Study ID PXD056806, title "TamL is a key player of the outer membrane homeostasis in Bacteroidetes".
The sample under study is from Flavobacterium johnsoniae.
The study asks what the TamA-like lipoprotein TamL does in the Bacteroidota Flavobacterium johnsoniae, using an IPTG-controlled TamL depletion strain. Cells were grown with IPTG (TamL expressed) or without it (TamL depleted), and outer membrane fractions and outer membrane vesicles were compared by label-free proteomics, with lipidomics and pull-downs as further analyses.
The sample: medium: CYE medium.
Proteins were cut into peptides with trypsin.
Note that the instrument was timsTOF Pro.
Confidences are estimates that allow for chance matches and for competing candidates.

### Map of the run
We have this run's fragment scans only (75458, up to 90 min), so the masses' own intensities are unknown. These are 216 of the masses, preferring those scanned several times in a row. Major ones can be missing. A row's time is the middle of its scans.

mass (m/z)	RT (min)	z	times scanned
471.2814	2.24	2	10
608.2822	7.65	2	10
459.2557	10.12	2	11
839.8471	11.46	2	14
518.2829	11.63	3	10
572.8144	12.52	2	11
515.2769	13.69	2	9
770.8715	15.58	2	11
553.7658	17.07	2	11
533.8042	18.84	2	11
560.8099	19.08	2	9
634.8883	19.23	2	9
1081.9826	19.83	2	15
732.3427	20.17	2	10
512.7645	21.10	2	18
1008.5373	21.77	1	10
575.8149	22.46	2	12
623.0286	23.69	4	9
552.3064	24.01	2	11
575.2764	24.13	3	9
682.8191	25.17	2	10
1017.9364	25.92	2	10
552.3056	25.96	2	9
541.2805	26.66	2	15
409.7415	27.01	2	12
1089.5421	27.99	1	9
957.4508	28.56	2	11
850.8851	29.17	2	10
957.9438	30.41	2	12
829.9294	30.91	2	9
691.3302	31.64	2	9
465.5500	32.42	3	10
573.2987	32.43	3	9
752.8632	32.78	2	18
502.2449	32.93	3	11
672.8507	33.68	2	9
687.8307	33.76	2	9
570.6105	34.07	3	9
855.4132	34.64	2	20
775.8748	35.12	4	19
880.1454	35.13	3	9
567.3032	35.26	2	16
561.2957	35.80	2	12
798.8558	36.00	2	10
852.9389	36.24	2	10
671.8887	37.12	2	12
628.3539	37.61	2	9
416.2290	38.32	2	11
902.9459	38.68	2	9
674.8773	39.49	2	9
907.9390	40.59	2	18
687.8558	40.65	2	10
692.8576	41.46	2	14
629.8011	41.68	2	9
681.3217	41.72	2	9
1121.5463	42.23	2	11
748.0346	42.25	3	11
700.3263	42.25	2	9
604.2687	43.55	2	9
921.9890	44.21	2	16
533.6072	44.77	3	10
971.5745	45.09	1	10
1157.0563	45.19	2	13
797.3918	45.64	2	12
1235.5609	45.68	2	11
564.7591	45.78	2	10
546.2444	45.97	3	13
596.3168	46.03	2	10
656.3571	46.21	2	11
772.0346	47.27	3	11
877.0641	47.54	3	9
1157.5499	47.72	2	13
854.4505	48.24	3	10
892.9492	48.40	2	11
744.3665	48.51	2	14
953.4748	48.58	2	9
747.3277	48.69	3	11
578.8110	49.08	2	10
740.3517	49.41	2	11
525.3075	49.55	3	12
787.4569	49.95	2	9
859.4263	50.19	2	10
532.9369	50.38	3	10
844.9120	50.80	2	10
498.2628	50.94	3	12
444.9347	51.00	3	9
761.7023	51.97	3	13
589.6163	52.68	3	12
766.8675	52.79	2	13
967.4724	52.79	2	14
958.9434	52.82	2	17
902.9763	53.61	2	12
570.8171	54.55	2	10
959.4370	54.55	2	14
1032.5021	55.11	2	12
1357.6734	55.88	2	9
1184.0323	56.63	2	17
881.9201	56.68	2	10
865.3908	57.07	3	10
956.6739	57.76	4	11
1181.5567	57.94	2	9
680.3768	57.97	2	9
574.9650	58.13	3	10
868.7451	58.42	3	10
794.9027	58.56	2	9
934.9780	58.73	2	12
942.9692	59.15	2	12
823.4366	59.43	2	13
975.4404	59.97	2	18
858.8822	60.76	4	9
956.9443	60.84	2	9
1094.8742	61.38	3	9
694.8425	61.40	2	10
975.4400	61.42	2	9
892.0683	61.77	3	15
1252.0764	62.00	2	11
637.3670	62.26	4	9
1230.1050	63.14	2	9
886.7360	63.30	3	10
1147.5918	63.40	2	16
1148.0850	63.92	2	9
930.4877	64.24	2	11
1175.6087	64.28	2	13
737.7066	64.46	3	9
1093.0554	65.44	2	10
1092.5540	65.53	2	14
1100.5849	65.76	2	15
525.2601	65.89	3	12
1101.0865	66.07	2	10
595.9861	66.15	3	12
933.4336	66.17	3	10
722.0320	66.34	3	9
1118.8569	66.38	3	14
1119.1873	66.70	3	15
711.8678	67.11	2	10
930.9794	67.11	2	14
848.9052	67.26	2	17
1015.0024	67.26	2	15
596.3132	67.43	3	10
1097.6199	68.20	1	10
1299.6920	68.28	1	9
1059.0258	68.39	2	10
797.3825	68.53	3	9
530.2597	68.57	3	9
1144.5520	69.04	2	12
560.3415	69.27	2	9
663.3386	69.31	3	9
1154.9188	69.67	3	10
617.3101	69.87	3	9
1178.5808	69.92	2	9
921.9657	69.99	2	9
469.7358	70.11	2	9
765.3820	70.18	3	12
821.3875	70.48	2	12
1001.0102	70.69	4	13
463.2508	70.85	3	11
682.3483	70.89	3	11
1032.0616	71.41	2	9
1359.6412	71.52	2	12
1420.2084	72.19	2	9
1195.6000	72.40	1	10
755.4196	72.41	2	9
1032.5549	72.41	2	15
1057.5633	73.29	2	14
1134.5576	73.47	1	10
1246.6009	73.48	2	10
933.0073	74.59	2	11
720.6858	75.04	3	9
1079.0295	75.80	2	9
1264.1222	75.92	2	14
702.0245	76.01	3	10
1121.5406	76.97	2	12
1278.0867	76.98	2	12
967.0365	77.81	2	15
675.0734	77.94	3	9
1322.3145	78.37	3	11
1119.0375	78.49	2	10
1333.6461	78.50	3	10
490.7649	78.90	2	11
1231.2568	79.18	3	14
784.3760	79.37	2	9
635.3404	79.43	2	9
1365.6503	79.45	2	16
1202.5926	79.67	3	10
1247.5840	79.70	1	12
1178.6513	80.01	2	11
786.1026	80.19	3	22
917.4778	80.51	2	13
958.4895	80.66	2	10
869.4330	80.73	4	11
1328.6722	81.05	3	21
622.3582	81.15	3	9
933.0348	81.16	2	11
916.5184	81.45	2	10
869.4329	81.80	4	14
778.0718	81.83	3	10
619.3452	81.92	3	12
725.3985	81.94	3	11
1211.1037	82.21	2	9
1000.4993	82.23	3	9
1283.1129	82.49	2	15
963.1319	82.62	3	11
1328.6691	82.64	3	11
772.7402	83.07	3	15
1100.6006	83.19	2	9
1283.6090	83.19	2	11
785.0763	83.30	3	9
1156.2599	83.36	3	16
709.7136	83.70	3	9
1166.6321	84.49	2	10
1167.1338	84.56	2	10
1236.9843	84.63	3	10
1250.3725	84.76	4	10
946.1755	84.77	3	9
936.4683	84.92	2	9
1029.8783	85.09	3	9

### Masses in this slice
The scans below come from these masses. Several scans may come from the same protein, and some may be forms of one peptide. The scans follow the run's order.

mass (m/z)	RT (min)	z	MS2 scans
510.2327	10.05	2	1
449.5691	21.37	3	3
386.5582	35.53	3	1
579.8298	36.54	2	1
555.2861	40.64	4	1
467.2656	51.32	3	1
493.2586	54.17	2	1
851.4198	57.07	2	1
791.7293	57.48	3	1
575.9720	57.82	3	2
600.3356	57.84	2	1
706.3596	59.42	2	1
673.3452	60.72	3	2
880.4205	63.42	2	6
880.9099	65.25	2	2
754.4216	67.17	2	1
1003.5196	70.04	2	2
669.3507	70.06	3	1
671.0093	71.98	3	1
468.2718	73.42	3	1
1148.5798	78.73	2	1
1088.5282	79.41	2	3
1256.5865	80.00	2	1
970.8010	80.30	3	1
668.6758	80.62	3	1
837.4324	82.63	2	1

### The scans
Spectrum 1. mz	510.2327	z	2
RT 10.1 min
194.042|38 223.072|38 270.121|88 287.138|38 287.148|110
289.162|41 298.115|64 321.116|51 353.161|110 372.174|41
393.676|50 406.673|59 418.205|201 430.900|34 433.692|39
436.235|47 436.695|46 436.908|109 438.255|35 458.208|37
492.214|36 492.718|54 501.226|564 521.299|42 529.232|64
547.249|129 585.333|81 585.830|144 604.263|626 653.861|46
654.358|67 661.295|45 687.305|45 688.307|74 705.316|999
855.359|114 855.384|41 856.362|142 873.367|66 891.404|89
Assignment: QWTGEENR (99%)
Protein: Acyl-[acyl-carrier-protein] desaturase (SAMN05444388_108145, A0A1M6PN58)
Peak identities:
287.148  a2
289.162  y2
298.115  b2-NH3
353.161  y6^2
418.205  y3
501.226  precursor-H2O^2
529.232  y4-H2O
547.249  y4
604.263  y5
687.305  y6-H2O
705.316  y6
891.404  y7

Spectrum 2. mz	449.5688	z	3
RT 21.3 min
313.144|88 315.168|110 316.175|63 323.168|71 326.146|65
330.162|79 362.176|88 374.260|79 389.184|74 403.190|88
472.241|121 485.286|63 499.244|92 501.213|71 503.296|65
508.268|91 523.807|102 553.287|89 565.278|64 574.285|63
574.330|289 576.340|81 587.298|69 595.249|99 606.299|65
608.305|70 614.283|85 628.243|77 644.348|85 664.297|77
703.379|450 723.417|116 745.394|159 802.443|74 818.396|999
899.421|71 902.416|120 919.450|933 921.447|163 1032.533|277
Assignment: ISNLTDEAEKAR (99%)
Protein: Acyl-[acyl-carrier-protein] desaturase (SAMN05444388_108145, A0A1M6PN58)
Peak identities:
315.168  b3
485.286  y4-H2O
503.296  y4
565.278  y10-NH3^2
574.330  y5
608.305  y11-H2O^2
703.379  y6
818.396  y7
902.416  y8-NH3
919.450  y8
1032.533  y9

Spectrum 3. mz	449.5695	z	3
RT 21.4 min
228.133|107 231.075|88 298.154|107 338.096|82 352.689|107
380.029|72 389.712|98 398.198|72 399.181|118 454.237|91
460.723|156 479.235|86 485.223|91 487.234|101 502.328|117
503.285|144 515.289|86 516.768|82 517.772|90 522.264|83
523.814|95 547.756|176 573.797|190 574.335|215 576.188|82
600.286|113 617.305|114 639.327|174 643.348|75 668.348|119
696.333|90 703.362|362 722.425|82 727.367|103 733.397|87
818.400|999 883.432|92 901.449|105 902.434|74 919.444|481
The same precursor as scan 2 and at about the same time. Recurring here: scan 2's y4, y5, y6, y7 and y8.
Assignment: ISNLTDEAEKAR (99%)
Protein: Acyl-[acyl-carrier-protein] desaturase (SAMN05444388_108145, A0A1M6PN58)
Peak identities:
228.133  int. NL
503.285  y4
516.768  y9^2
573.797  y10^2
574.335  y5
617.305  y11^2
703.362  y6
818.400  y7
901.449  y8-H2O
902.434  y8-NH3
919.444  y8

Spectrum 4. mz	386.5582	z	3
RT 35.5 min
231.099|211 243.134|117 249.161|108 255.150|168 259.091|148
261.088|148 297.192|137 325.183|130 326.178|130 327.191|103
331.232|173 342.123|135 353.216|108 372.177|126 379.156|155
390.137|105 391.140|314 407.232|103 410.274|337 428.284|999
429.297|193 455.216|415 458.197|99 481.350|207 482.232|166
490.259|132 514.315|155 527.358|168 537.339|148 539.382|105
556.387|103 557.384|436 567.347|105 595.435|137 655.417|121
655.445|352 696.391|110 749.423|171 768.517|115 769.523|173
Assignment: MEELVKPAIK (99%)
Protein: Valine--tRNA ligase (valS, A5FHM0)
Peak identities:
261.088  b2
297.192  int. KPA
331.232  y3
372.177  int. EEL
390.137  b3
410.274  y4-H2O
428.284  y4
556.387  y5
655.445  y6

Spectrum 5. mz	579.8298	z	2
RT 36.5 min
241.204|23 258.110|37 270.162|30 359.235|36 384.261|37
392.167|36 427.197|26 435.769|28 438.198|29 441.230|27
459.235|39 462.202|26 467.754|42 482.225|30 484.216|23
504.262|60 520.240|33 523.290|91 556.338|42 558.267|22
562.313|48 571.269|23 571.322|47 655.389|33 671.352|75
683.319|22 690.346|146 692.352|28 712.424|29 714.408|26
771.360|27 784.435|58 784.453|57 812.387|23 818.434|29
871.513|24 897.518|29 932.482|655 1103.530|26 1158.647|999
Assignment: LINKWEIDK (99%)
Protein: Acyl-[acyl-carrier-protein] desaturase (SAMN05444388_108145, A0A1M6PN58)
Peak identities:
504.262  y4
523.290  y8^2
558.267  int. NKWE
571.322  precursor-NH3^2
655.389  b5
690.346  y5
784.435  b6
818.434  y6
897.518  b7
932.482  y7
1158.647  precursor

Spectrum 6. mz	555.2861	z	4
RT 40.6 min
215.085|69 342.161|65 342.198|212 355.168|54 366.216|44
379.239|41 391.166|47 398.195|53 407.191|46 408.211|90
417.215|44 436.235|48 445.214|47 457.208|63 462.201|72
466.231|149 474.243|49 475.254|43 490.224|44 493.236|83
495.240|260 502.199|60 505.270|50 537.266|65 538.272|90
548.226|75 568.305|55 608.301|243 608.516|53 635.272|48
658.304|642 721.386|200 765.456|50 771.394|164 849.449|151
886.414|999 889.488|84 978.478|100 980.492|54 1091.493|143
Assignment: unassigned
Several fragments fit a peptide of similar m/z: MEQLAAGFDK (2+), giving y4 466.231, y5 537.266, y6 608.301, y7 721.386, y8 849.449

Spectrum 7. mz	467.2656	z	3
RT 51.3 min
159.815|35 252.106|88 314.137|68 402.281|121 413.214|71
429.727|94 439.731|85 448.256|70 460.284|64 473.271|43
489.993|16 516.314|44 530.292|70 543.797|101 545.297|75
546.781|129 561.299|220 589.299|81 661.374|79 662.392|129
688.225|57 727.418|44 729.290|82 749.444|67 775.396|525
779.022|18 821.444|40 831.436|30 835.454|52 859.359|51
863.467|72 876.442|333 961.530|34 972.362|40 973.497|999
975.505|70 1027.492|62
Assignment: SLLIPTDVEKER (90%)
Protein: TonB-dependent receptor, plug (Fjoh_1438, A5FJZ8)
Peak identities:
314.137  int. PTD
543.797  y9^2
561.299  y4
775.396  y6
876.442  y7
973.497  y8

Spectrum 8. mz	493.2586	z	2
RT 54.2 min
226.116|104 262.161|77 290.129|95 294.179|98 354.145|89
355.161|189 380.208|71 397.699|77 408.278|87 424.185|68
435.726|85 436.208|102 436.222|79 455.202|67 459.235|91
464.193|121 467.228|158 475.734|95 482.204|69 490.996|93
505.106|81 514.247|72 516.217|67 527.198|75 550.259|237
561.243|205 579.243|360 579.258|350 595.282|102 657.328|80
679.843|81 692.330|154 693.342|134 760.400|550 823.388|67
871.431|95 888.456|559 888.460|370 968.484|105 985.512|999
Assignment: PQESHIFK (95%)
Protein: Acyl-[acyl-carrier-protein] desaturase (SAMN05444388_108145, A0A1M6PN58)
Peak identities:
226.116  b2
290.129  b5^2
294.179  y2
355.161  b3
424.185  b4-H2O
435.726  y7-H2O^2
436.222  y7-NH3^2
561.243  b5-H2O
579.258  b5
692.330  b6
760.400  y6
871.431  y7-NH3
888.456  y7
985.512  precursor

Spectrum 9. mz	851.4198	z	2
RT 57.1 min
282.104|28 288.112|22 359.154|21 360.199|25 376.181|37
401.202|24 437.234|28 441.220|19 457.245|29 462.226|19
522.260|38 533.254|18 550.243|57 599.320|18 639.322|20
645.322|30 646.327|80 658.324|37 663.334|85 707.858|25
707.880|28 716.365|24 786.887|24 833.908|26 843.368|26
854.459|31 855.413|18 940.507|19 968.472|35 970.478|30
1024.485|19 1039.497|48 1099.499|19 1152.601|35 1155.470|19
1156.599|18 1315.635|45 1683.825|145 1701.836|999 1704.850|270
Assignment: ESAVYLADSYKVNDK (99%)
Protein: TonB-dependent receptor, plug (Fjoh_1438, A5FJZ8)
Peak identities:
288.112  b3
359.154  y3-NH3
376.181  y3
457.245  y4-H2O
550.243  b5
645.322  b6-H2O
658.324  y11^2
663.334  b6
707.858  y12^2
716.365  b7-H2O
786.887  y14^2
968.472  y8
1039.497  y9
1099.499  b10
1152.601  y10
1315.635  y11

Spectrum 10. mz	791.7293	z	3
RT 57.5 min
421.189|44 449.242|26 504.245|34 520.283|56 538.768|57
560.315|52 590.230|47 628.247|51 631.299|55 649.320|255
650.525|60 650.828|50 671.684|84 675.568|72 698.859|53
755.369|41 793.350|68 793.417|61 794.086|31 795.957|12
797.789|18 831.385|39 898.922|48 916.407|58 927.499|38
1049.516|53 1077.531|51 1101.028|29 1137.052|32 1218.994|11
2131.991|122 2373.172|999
Assignment: LKGFNAC[Carbamidomethyl]WVPGTDHASIATEAK (60%)
Protein: Valine--tRNA ligase (valS, A5FHM0), if the peptide is right
Peak identities:
538.768  b9^2
560.315  b5
649.320  y13^2
698.859  y14^2
898.922  y17-NH3^2
927.499  y9
2131.991  y20
2373.172  precursor

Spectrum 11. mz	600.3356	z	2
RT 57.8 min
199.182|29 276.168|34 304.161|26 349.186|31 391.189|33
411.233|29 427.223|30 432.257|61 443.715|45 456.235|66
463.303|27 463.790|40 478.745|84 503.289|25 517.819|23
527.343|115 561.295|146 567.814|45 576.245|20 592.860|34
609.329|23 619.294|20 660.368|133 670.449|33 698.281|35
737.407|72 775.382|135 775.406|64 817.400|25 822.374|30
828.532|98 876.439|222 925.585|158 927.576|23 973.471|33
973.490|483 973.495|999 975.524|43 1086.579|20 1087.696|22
Compared with scan 7, the neutral mass is about 200.12 Da lighter. The peaks in common include that scan's y4, y7 and y8.
Assignment: LIPTDVEKER (99%)
Protein: TonB-dependent receptor, plug (Fjoh_1438, A5FJZ8)
Peak identities:
199.182  a2
304.161  y2
432.257  y3
561.295  y4
660.368  y5
876.439  y7
973.495  y8
1086.579  y9

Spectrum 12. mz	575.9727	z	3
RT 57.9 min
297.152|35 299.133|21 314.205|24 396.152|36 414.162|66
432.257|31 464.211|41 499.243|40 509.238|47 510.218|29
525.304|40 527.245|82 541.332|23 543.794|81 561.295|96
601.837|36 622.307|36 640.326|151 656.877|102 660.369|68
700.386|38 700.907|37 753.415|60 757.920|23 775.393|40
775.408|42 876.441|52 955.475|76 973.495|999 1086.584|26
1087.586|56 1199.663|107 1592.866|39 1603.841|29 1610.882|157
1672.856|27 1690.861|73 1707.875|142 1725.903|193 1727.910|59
Relative to scan 7, the neutral mass is about 326.12 Da heavier. Recurring here: that scan's y4, y6, y7, y8 and y9^2.
Assignment: DPNSLLIPTDVEKER (99%)
Protein: TonB-dependent receptor, plug (Fjoh_1438, A5FJZ8)
Peak identities:
299.133  a3
314.205  int. SLL
396.152  b4-H2O
414.162  b4
432.257  y3
509.238  b5-H2O
510.218  b5-NH3
525.304  int. PNSLL
527.245  b5
543.794  y9^2
561.295  y4
640.326  b6
656.877  y11^2
660.369  y5
700.386  y12^2
753.415  b7
775.393  y6
876.441  y7
955.475  y8-H2O
973.495  y8
1086.584  y9
1199.663  y10
1592.866  y14-H2O
1610.882  y14
1725.903  precursor

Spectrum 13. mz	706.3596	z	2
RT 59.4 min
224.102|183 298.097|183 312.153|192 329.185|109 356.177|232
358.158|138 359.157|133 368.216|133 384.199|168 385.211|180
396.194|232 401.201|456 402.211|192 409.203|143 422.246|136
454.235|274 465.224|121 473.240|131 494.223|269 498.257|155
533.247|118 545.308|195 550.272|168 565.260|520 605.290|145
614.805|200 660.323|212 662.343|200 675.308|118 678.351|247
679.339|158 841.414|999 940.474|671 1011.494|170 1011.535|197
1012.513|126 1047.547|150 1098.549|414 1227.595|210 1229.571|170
Assignment: ALESAVYLADS[Dehydrated]YK (50%); ALESAVYLAD[Dehydrated]SYK (35%)
The peaks do not settle the modification site.
Protein: TonB-dependent receptor, plug (Fjoh_1438, A5FJZ8)
Peak identities (top candidate):
401.201  b4
454.235  b5-H2O
494.223  y4
565.260  y5
605.290  y11-H2O^2
660.323  y6-H2O
678.351  y6
841.414  y7
940.474  y8
1011.535  y9
1098.549  y10
1227.595  y11

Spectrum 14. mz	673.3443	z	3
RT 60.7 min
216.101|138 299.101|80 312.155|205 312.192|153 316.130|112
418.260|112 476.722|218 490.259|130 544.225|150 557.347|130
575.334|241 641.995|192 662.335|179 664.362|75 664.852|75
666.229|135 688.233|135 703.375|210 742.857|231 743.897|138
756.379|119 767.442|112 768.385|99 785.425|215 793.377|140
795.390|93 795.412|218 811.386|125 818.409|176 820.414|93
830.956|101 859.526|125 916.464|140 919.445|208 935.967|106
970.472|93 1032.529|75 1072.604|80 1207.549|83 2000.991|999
Against scan 3, the neutral mass is about 671.32 Da heavier. Recurring here: scan 3's y6, y7 and y8.
Assignment: WEIDKISNLTDEAEKAR (99%)
Protein: Acyl-[acyl-carrier-protein] desaturase (SAMN05444388_108145, A0A1M6PN58)
Peak identities:
316.130  b2
664.852  y12-H2O^2
703.375  y6
768.385  b6-NH3
785.425  b6
795.412  y14^2
818.409  y7
916.464  y16^2
919.445  y8
1032.529  y9

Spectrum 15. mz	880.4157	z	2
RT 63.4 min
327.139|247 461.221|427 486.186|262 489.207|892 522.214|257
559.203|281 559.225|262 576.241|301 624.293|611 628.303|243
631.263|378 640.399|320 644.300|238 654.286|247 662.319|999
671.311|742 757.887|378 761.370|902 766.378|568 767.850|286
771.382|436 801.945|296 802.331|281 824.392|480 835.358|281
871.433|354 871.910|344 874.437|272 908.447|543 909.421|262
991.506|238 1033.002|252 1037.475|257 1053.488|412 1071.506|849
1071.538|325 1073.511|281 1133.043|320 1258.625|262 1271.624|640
Assignment: NNPYSIYFVTDQNGK (99%)
Protein: TonB-dependent receptor, plug (Fjoh_1438, A5FJZ8)
Peak identities:
489.207  b4
576.241  b5
644.300  y6-H2O
662.319  y6
671.311  b6-H2O
761.370  y7
766.378  y13^2
835.358  b7-NH3
871.910  precursor-NH3^2
908.447  y8
1053.488  y9-H2O
1071.506  y9
1271.624  y11

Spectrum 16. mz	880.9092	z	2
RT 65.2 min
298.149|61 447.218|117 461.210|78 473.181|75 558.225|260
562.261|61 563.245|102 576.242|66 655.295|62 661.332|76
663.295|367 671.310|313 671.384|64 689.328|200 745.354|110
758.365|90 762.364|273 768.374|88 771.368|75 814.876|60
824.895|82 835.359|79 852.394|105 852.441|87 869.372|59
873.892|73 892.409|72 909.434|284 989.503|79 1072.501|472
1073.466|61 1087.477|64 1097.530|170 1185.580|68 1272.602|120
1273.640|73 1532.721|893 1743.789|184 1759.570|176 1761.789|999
Against scan 15, this peptide measures about 0.99 Da heavier. The peaks in common include that scan's b5. Shifted by that mass: scan 15's y6 to 663.295, y7 to 762.364, y8 to 909.434, y9 to 1072.501, y11 to 1272.602.
Assignment: NNPYSIYFVTDQN[Deamidated]GK (85%); NNPYSIYFVTDQ[Deamidated]NGK (15%)
The peaks do not settle the modification site.
Protein: TonB-dependent receptor, plug (Fjoh_1438, A5FJZ8)
Peak identities (top candidate):
298.149  a3
447.218  y4
558.225  b5-H2O
576.242  b5
661.332  a6
663.295  y6
671.310  b6-H2O
689.328  b6
762.364  y7
771.368  int. PYSIYF
814.876  y14-H2O^2
835.359  b7-NH3
852.394  b7
892.409  y8-NH3
909.434  y8
1072.501  y9
1185.580  y10
1272.602  y11
1532.721  y13

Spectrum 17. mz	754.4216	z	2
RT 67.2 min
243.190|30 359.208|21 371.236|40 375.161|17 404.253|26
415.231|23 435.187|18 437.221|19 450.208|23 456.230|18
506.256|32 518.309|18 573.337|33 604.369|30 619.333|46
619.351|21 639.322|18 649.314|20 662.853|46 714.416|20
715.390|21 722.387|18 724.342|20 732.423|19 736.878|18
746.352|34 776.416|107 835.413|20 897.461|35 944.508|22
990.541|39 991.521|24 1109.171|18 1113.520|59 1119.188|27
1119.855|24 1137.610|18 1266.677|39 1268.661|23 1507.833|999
Assignment: KIEFTIGDSLSGIK (99%)
Protein: Zoocin A peptidase family M23 (Fjoh_0119, A5FNQ4)
Peak identities:
371.236  b3
404.253  y4
518.309  b4
604.369  y6
619.351  b5
714.416  b6-H2O
715.390  b6-NH3
732.423  b6
776.416  y8
990.541  y10
991.521  b9
1137.610  y11
1266.677  y12

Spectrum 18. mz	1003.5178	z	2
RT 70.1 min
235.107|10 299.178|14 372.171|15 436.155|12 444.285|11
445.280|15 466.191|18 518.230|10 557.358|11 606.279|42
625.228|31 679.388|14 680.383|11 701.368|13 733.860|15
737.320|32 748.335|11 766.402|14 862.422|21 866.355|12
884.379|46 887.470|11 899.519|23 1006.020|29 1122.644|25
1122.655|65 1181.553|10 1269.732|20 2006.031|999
Assignment: AYEIEMFPKPNELPVTK (90%)
Protein: Zoocin A peptidase family M23 (Fjoh_0119, A5FNQ4)
Peak identities:
235.107  b2
444.285  y4
557.358  y5
606.279  b5
737.320  b6
884.379  b7
1122.655  y10
1269.732  y11
2006.031  precursor

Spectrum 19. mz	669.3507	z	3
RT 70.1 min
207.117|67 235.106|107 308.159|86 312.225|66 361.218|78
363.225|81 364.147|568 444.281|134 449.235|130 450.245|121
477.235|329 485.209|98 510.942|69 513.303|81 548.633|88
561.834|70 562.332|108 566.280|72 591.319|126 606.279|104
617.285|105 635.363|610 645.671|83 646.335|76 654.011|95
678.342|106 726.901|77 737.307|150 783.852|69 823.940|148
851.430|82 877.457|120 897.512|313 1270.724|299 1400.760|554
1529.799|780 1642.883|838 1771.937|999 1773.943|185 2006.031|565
Same neutral mass as scan 18, at another charge and at about the same time. The peaks in common include scan 18's b2, b5, b6 and y4.
Assignment: AYEIEMFPKPNELPVTK (99%)
Protein: Zoocin A peptidase family M23 (Fjoh_0119, A5FNQ4)
Peak identities:
235.106  b2
364.147  b3
444.281  y4
477.235  b4
513.303  y9^2
561.834  y10^2
606.279  b5
635.363  y11^2
645.671  y16^3
737.307  b6
877.457  y15-H2O^2
897.512  y8
1400.760  y12
1529.799  y13
1642.883  y14
1771.937  y15
2006.031  precursor

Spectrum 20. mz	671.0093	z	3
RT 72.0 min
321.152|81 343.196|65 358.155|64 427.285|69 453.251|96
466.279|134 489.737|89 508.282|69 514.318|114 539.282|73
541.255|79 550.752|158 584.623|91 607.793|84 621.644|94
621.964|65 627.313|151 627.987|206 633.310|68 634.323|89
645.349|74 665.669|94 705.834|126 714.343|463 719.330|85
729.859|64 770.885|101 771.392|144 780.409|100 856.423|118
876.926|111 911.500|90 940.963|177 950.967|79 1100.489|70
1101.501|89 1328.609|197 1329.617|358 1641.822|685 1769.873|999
Assignment: LQQTLVDIEDNFEKYR (99%)
Protein: Valine--tRNA ligase (valS, A5FHM0)
Peak identities:
321.152  y2-NH3
343.196  int. QTL
453.251  b4-H2O
466.279  y3
550.752  y8^2
633.310  y15^3
705.834  y11-NH3^2
714.343  y11^2
770.885  y12^2
771.392  y12^2 13C
856.423  y6
876.926  y14-NH3^2
940.963  y15-NH3^2
1100.489  y8
1101.501  y8 13C
1328.609  y10
1641.822  y13
1769.873  y14

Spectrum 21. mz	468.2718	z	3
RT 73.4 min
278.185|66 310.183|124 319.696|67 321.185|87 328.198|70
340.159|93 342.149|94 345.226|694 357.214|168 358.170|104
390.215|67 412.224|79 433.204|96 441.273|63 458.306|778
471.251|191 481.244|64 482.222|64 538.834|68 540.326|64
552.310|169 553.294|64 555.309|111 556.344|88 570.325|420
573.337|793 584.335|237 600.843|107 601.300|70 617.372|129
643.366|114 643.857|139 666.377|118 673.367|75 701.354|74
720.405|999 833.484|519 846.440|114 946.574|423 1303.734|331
Assignment: VNDKLLFDLGLR (99%)
Protein: TonB-dependent receptor, plug (Fjoh_1438, A5FJZ8)
Peak identities:
328.198  y3-NH3
345.226  y3
357.214  int. DKL
358.170  int. NDK
458.306  y4
552.310  b5-H2O
553.294  b5-NH3
570.325  b5
573.337  y5
643.366  y11-H2O^2
643.857  y11-NH3^2
666.377  b6-NH3
720.405  y6
833.484  y7
946.574  y8
1303.734  y11

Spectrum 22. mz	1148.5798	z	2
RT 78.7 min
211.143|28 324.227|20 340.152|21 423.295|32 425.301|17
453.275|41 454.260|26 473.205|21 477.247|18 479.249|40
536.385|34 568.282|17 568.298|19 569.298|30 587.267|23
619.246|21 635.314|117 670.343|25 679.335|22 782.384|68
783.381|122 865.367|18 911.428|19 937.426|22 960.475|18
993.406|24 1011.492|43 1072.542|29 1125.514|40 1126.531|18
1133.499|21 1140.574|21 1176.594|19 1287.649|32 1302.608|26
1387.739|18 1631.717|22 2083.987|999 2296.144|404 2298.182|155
Assignment: VIPIIEDEYVDVEFGTGC[Carbamidomethyl]LK (99%)
Protein: Valine--tRNA ligase (valS, A5FHM0)
Peak identities:
211.143  int. IP
324.227  int. IPI
423.295  b4
477.247  y4
536.385  b5
568.298  int. PIIED
635.314  y6
782.384  y7
911.428  y8
937.426  y16^2
1072.542  b9
1125.514  y10
1631.717  y14
2083.987  y18
2296.144  precursor

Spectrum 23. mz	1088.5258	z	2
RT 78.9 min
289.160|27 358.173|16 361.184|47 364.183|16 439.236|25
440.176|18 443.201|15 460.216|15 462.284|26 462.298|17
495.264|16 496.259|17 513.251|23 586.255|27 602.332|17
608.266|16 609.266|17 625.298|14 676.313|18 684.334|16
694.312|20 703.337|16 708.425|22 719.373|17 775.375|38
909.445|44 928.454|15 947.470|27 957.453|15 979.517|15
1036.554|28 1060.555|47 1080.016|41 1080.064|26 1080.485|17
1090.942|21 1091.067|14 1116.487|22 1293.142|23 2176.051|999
Assignment: NFVYTSFQELATYVSHNR (90%)
Protein: Acyl-[acyl-carrier-protein] desaturase (SAMN05444388_108145, A0A1M6PN58)
Peak identities:
289.160  y2
361.184  b3
513.251  y4
608.266  b5-NH3
625.298  b5
694.312  b6-H2O
775.375  y6
947.470  y8
1060.555  y9
1080.016  precursor-NH3^2
1116.487  b9

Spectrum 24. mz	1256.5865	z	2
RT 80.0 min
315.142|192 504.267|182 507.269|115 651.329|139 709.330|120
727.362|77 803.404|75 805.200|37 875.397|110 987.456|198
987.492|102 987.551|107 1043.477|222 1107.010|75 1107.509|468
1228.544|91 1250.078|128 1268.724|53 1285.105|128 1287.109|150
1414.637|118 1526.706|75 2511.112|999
Assignment: IWQPSDFLPNSEGENFFEEVK (90%)
Protein: Acyl-[acyl-carrier-protein] desaturase (SAMN05444388_108145, A0A1M6PN58)
Peak identities:
504.267  y4
507.269  b4-H2O
651.329  y5
709.330  b6-H2O
987.492  b8
1107.010  y19^2
1414.637  b12

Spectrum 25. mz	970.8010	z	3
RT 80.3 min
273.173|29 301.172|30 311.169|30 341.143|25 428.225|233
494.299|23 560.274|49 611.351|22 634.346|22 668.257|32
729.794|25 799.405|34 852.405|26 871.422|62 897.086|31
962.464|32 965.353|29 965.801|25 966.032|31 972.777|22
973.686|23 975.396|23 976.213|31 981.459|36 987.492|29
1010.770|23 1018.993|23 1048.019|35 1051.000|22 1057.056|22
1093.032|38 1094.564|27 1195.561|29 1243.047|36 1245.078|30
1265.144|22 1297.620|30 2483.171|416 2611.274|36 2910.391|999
Assignment: IWQPSDFLPNSEGENFFEEVKELR (60%)
Protein: Acyl-[acyl-carrier-protein] desaturase (SAMN05444388_108145, A0A1M6PN58), if the peptide is right
Peak identities:
273.173  y4^2
428.225  b3
560.274  int. PSDFL
962.464  y16^2
987.492  b8
1018.993  y17^2
1297.620  y22-NH3^2
2483.171  y21
2611.274  y22
2910.391  precursor

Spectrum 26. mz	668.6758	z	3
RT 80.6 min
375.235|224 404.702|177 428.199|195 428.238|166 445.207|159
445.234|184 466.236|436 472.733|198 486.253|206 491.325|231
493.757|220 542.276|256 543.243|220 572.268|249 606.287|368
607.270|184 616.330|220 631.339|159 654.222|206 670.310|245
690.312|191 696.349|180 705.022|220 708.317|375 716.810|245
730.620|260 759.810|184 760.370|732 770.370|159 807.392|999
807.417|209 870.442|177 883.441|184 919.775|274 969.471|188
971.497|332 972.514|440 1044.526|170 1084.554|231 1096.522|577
Assignment: DSKTEFVINPIFFGFDK (90%)
Protein: Zoocin A peptidase family M23 (Fjoh_0119, A5FNQ4)
Peak identities:
466.236  y4
543.243  b5-H2O
690.312  b6-H2O
708.317  b6
760.370  y6
807.392  b7
1084.554  y9

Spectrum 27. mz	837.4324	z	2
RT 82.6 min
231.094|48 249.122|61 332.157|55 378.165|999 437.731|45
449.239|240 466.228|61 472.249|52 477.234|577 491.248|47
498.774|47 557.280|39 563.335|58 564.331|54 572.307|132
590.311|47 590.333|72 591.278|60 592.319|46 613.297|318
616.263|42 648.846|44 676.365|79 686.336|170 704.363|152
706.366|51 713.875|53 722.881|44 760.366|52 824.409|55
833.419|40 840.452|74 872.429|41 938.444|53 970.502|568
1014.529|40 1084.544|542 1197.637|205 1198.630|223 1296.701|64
Against scan 26, this peptide measures about 330.16 Da lighter. The peaks in common include that scan's y4, y6 and y9. Shifted by that mass: scan 26's b6 to 378.165 (b3 here), b7 to 477.234 (b4 here).
Assignment: TEFVINPIFFGFDK (99%)
Protein: Zoocin A peptidase family M23 (Fjoh_0119, A5FNQ4)
Peak identities:
231.094  b2
378.165  b3
449.239  a4
466.228  y4
477.234  b4
572.307  b5-H2O
590.311  b5
613.297  y5
648.846  y11^2
676.365  a6
704.363  b6
713.875  y12-NH3^2
760.366  y6
970.502  y8
1084.544  y9
1197.637  y10
1198.630  y10 13C
1296.701  y11

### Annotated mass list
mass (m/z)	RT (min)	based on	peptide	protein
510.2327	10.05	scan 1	QWTGEENR	Acyl-[acyl-carrier-protein] desaturase (A0A1M6PN58)
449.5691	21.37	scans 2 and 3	ISNLTDEAEKAR	Acyl-[acyl-carrier-protein] desaturase (A0A1M6PN58)
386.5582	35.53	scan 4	MEELVKPAIK	valS
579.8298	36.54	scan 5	LINKWEIDK	Acyl-[acyl-carrier-protein] desaturase (A0A1M6PN58)
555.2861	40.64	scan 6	unknown	-
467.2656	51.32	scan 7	SLLIPTDVEKER	TonB-dependent receptor, plug (A5FJZ8)
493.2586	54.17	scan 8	PQESHIFK	Acyl-[acyl-carrier-protein] desaturase (A0A1M6PN58)
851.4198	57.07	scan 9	ESAVYLADSYKVNDK	TonB-dependent receptor, plug (A5FJZ8)
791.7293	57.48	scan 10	LKGFNAC[Carbamidomethyl]WVPGTDHASIATEAK (uncertain)	valS, if the peptide is right
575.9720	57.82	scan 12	DPNSLLIPTDVEKER	TonB-dependent receptor, plug (A5FJZ8)
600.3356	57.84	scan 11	LIPTDVEKER	TonB-dependent receptor, plug (A5FJZ8)
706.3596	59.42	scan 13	ALESAVYLADS[Dehydrated]YK (site uncertain)	TonB-dependent receptor, plug (A5FJZ8)
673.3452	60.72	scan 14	WEIDKISNLTDEAEKAR	Acyl-[acyl-carrier-protein] desaturase (A0A1M6PN58)
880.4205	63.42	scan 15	NNPYSIYFVTDQNGK	TonB-dependent receptor, plug (A5FJZ8)
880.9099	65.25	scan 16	NNPYSIYFVTDQN[Deamidated]GK (site uncertain)	TonB-dependent receptor, plug (A5FJZ8)
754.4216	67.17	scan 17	KIEFTIGDSLSGIK	Zoocin A peptidase family M23 (A5FNQ4)
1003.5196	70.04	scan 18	AYEIEMFPKPNELPVTK	Zoocin A peptidase family M23 (A5FNQ4)
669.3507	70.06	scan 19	AYEIEMFPKPNELPVTK	Zoocin A peptidase family M23 (A5FNQ4)
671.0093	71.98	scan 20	LQQTLVDIEDNFEKYR	valS
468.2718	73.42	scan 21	VNDKLLFDLGLR	TonB-dependent receptor, plug (A5FJZ8)
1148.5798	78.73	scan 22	VIPIIEDEYVDVEFGTGC[Carbamidomethyl]LK	valS
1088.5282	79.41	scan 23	NFVYTSFQELATYVSHNR	Acyl-[acyl-carrier-protein] desaturase (A0A1M6PN58)
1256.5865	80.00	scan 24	IWQPSDFLPNSEGENFFEEVK	Acyl-[acyl-carrier-protein] desaturase (A0A1M6PN58)
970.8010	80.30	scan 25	IWQPSDFLPNSEGENFFEEVKELR (uncertain)	Acyl-[acyl-carrier-protein] desaturase (A0A1M6PN58), if the peptide is right
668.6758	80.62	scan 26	DSKTEFVINPIFFGFDK	Zoocin A peptidase family M23 (A5FNQ4)
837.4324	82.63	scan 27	TEFVINPIFFGFDK	Zoocin A peptidase family M23 (A5FNQ4)

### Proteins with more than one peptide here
- Scans 1, 2, 3, 5, 8, 14, 23 and 24: 7 peptides of Acyl-[acyl-carrier-protein] desaturase (SAMN05444388_108145, A0A1M6PN58). These scans cover residues 32-52, 108-115, 158-175, 276-296 and 316-323 of its 330 residues. Scan 25 may belong here too.
- Scans 4, 20 and 22: 3 peptides of Valine--tRNA ligase (valS, A5FHM0). These scans cover residues 252-271, 362-371 and 622-637 of its 877 residues. Scan 10 may belong here too.
- Scans 7, 9, 11, 12, 13, 15, 16 and 21: 7 peptides of TonB-dependent receptor, plug (Fjoh_1438, A5FJZ8). These scans cover residues 557-596 and 892-906 of its 928 residues.
- Scans 17, 18, 19, 26 and 27: 4 peptides of Zoocin A peptidase family M23 (Fjoh_0119, A5FNQ4). These scans cover residues 123-139, 163-179 and 488-501 of its 562 residues.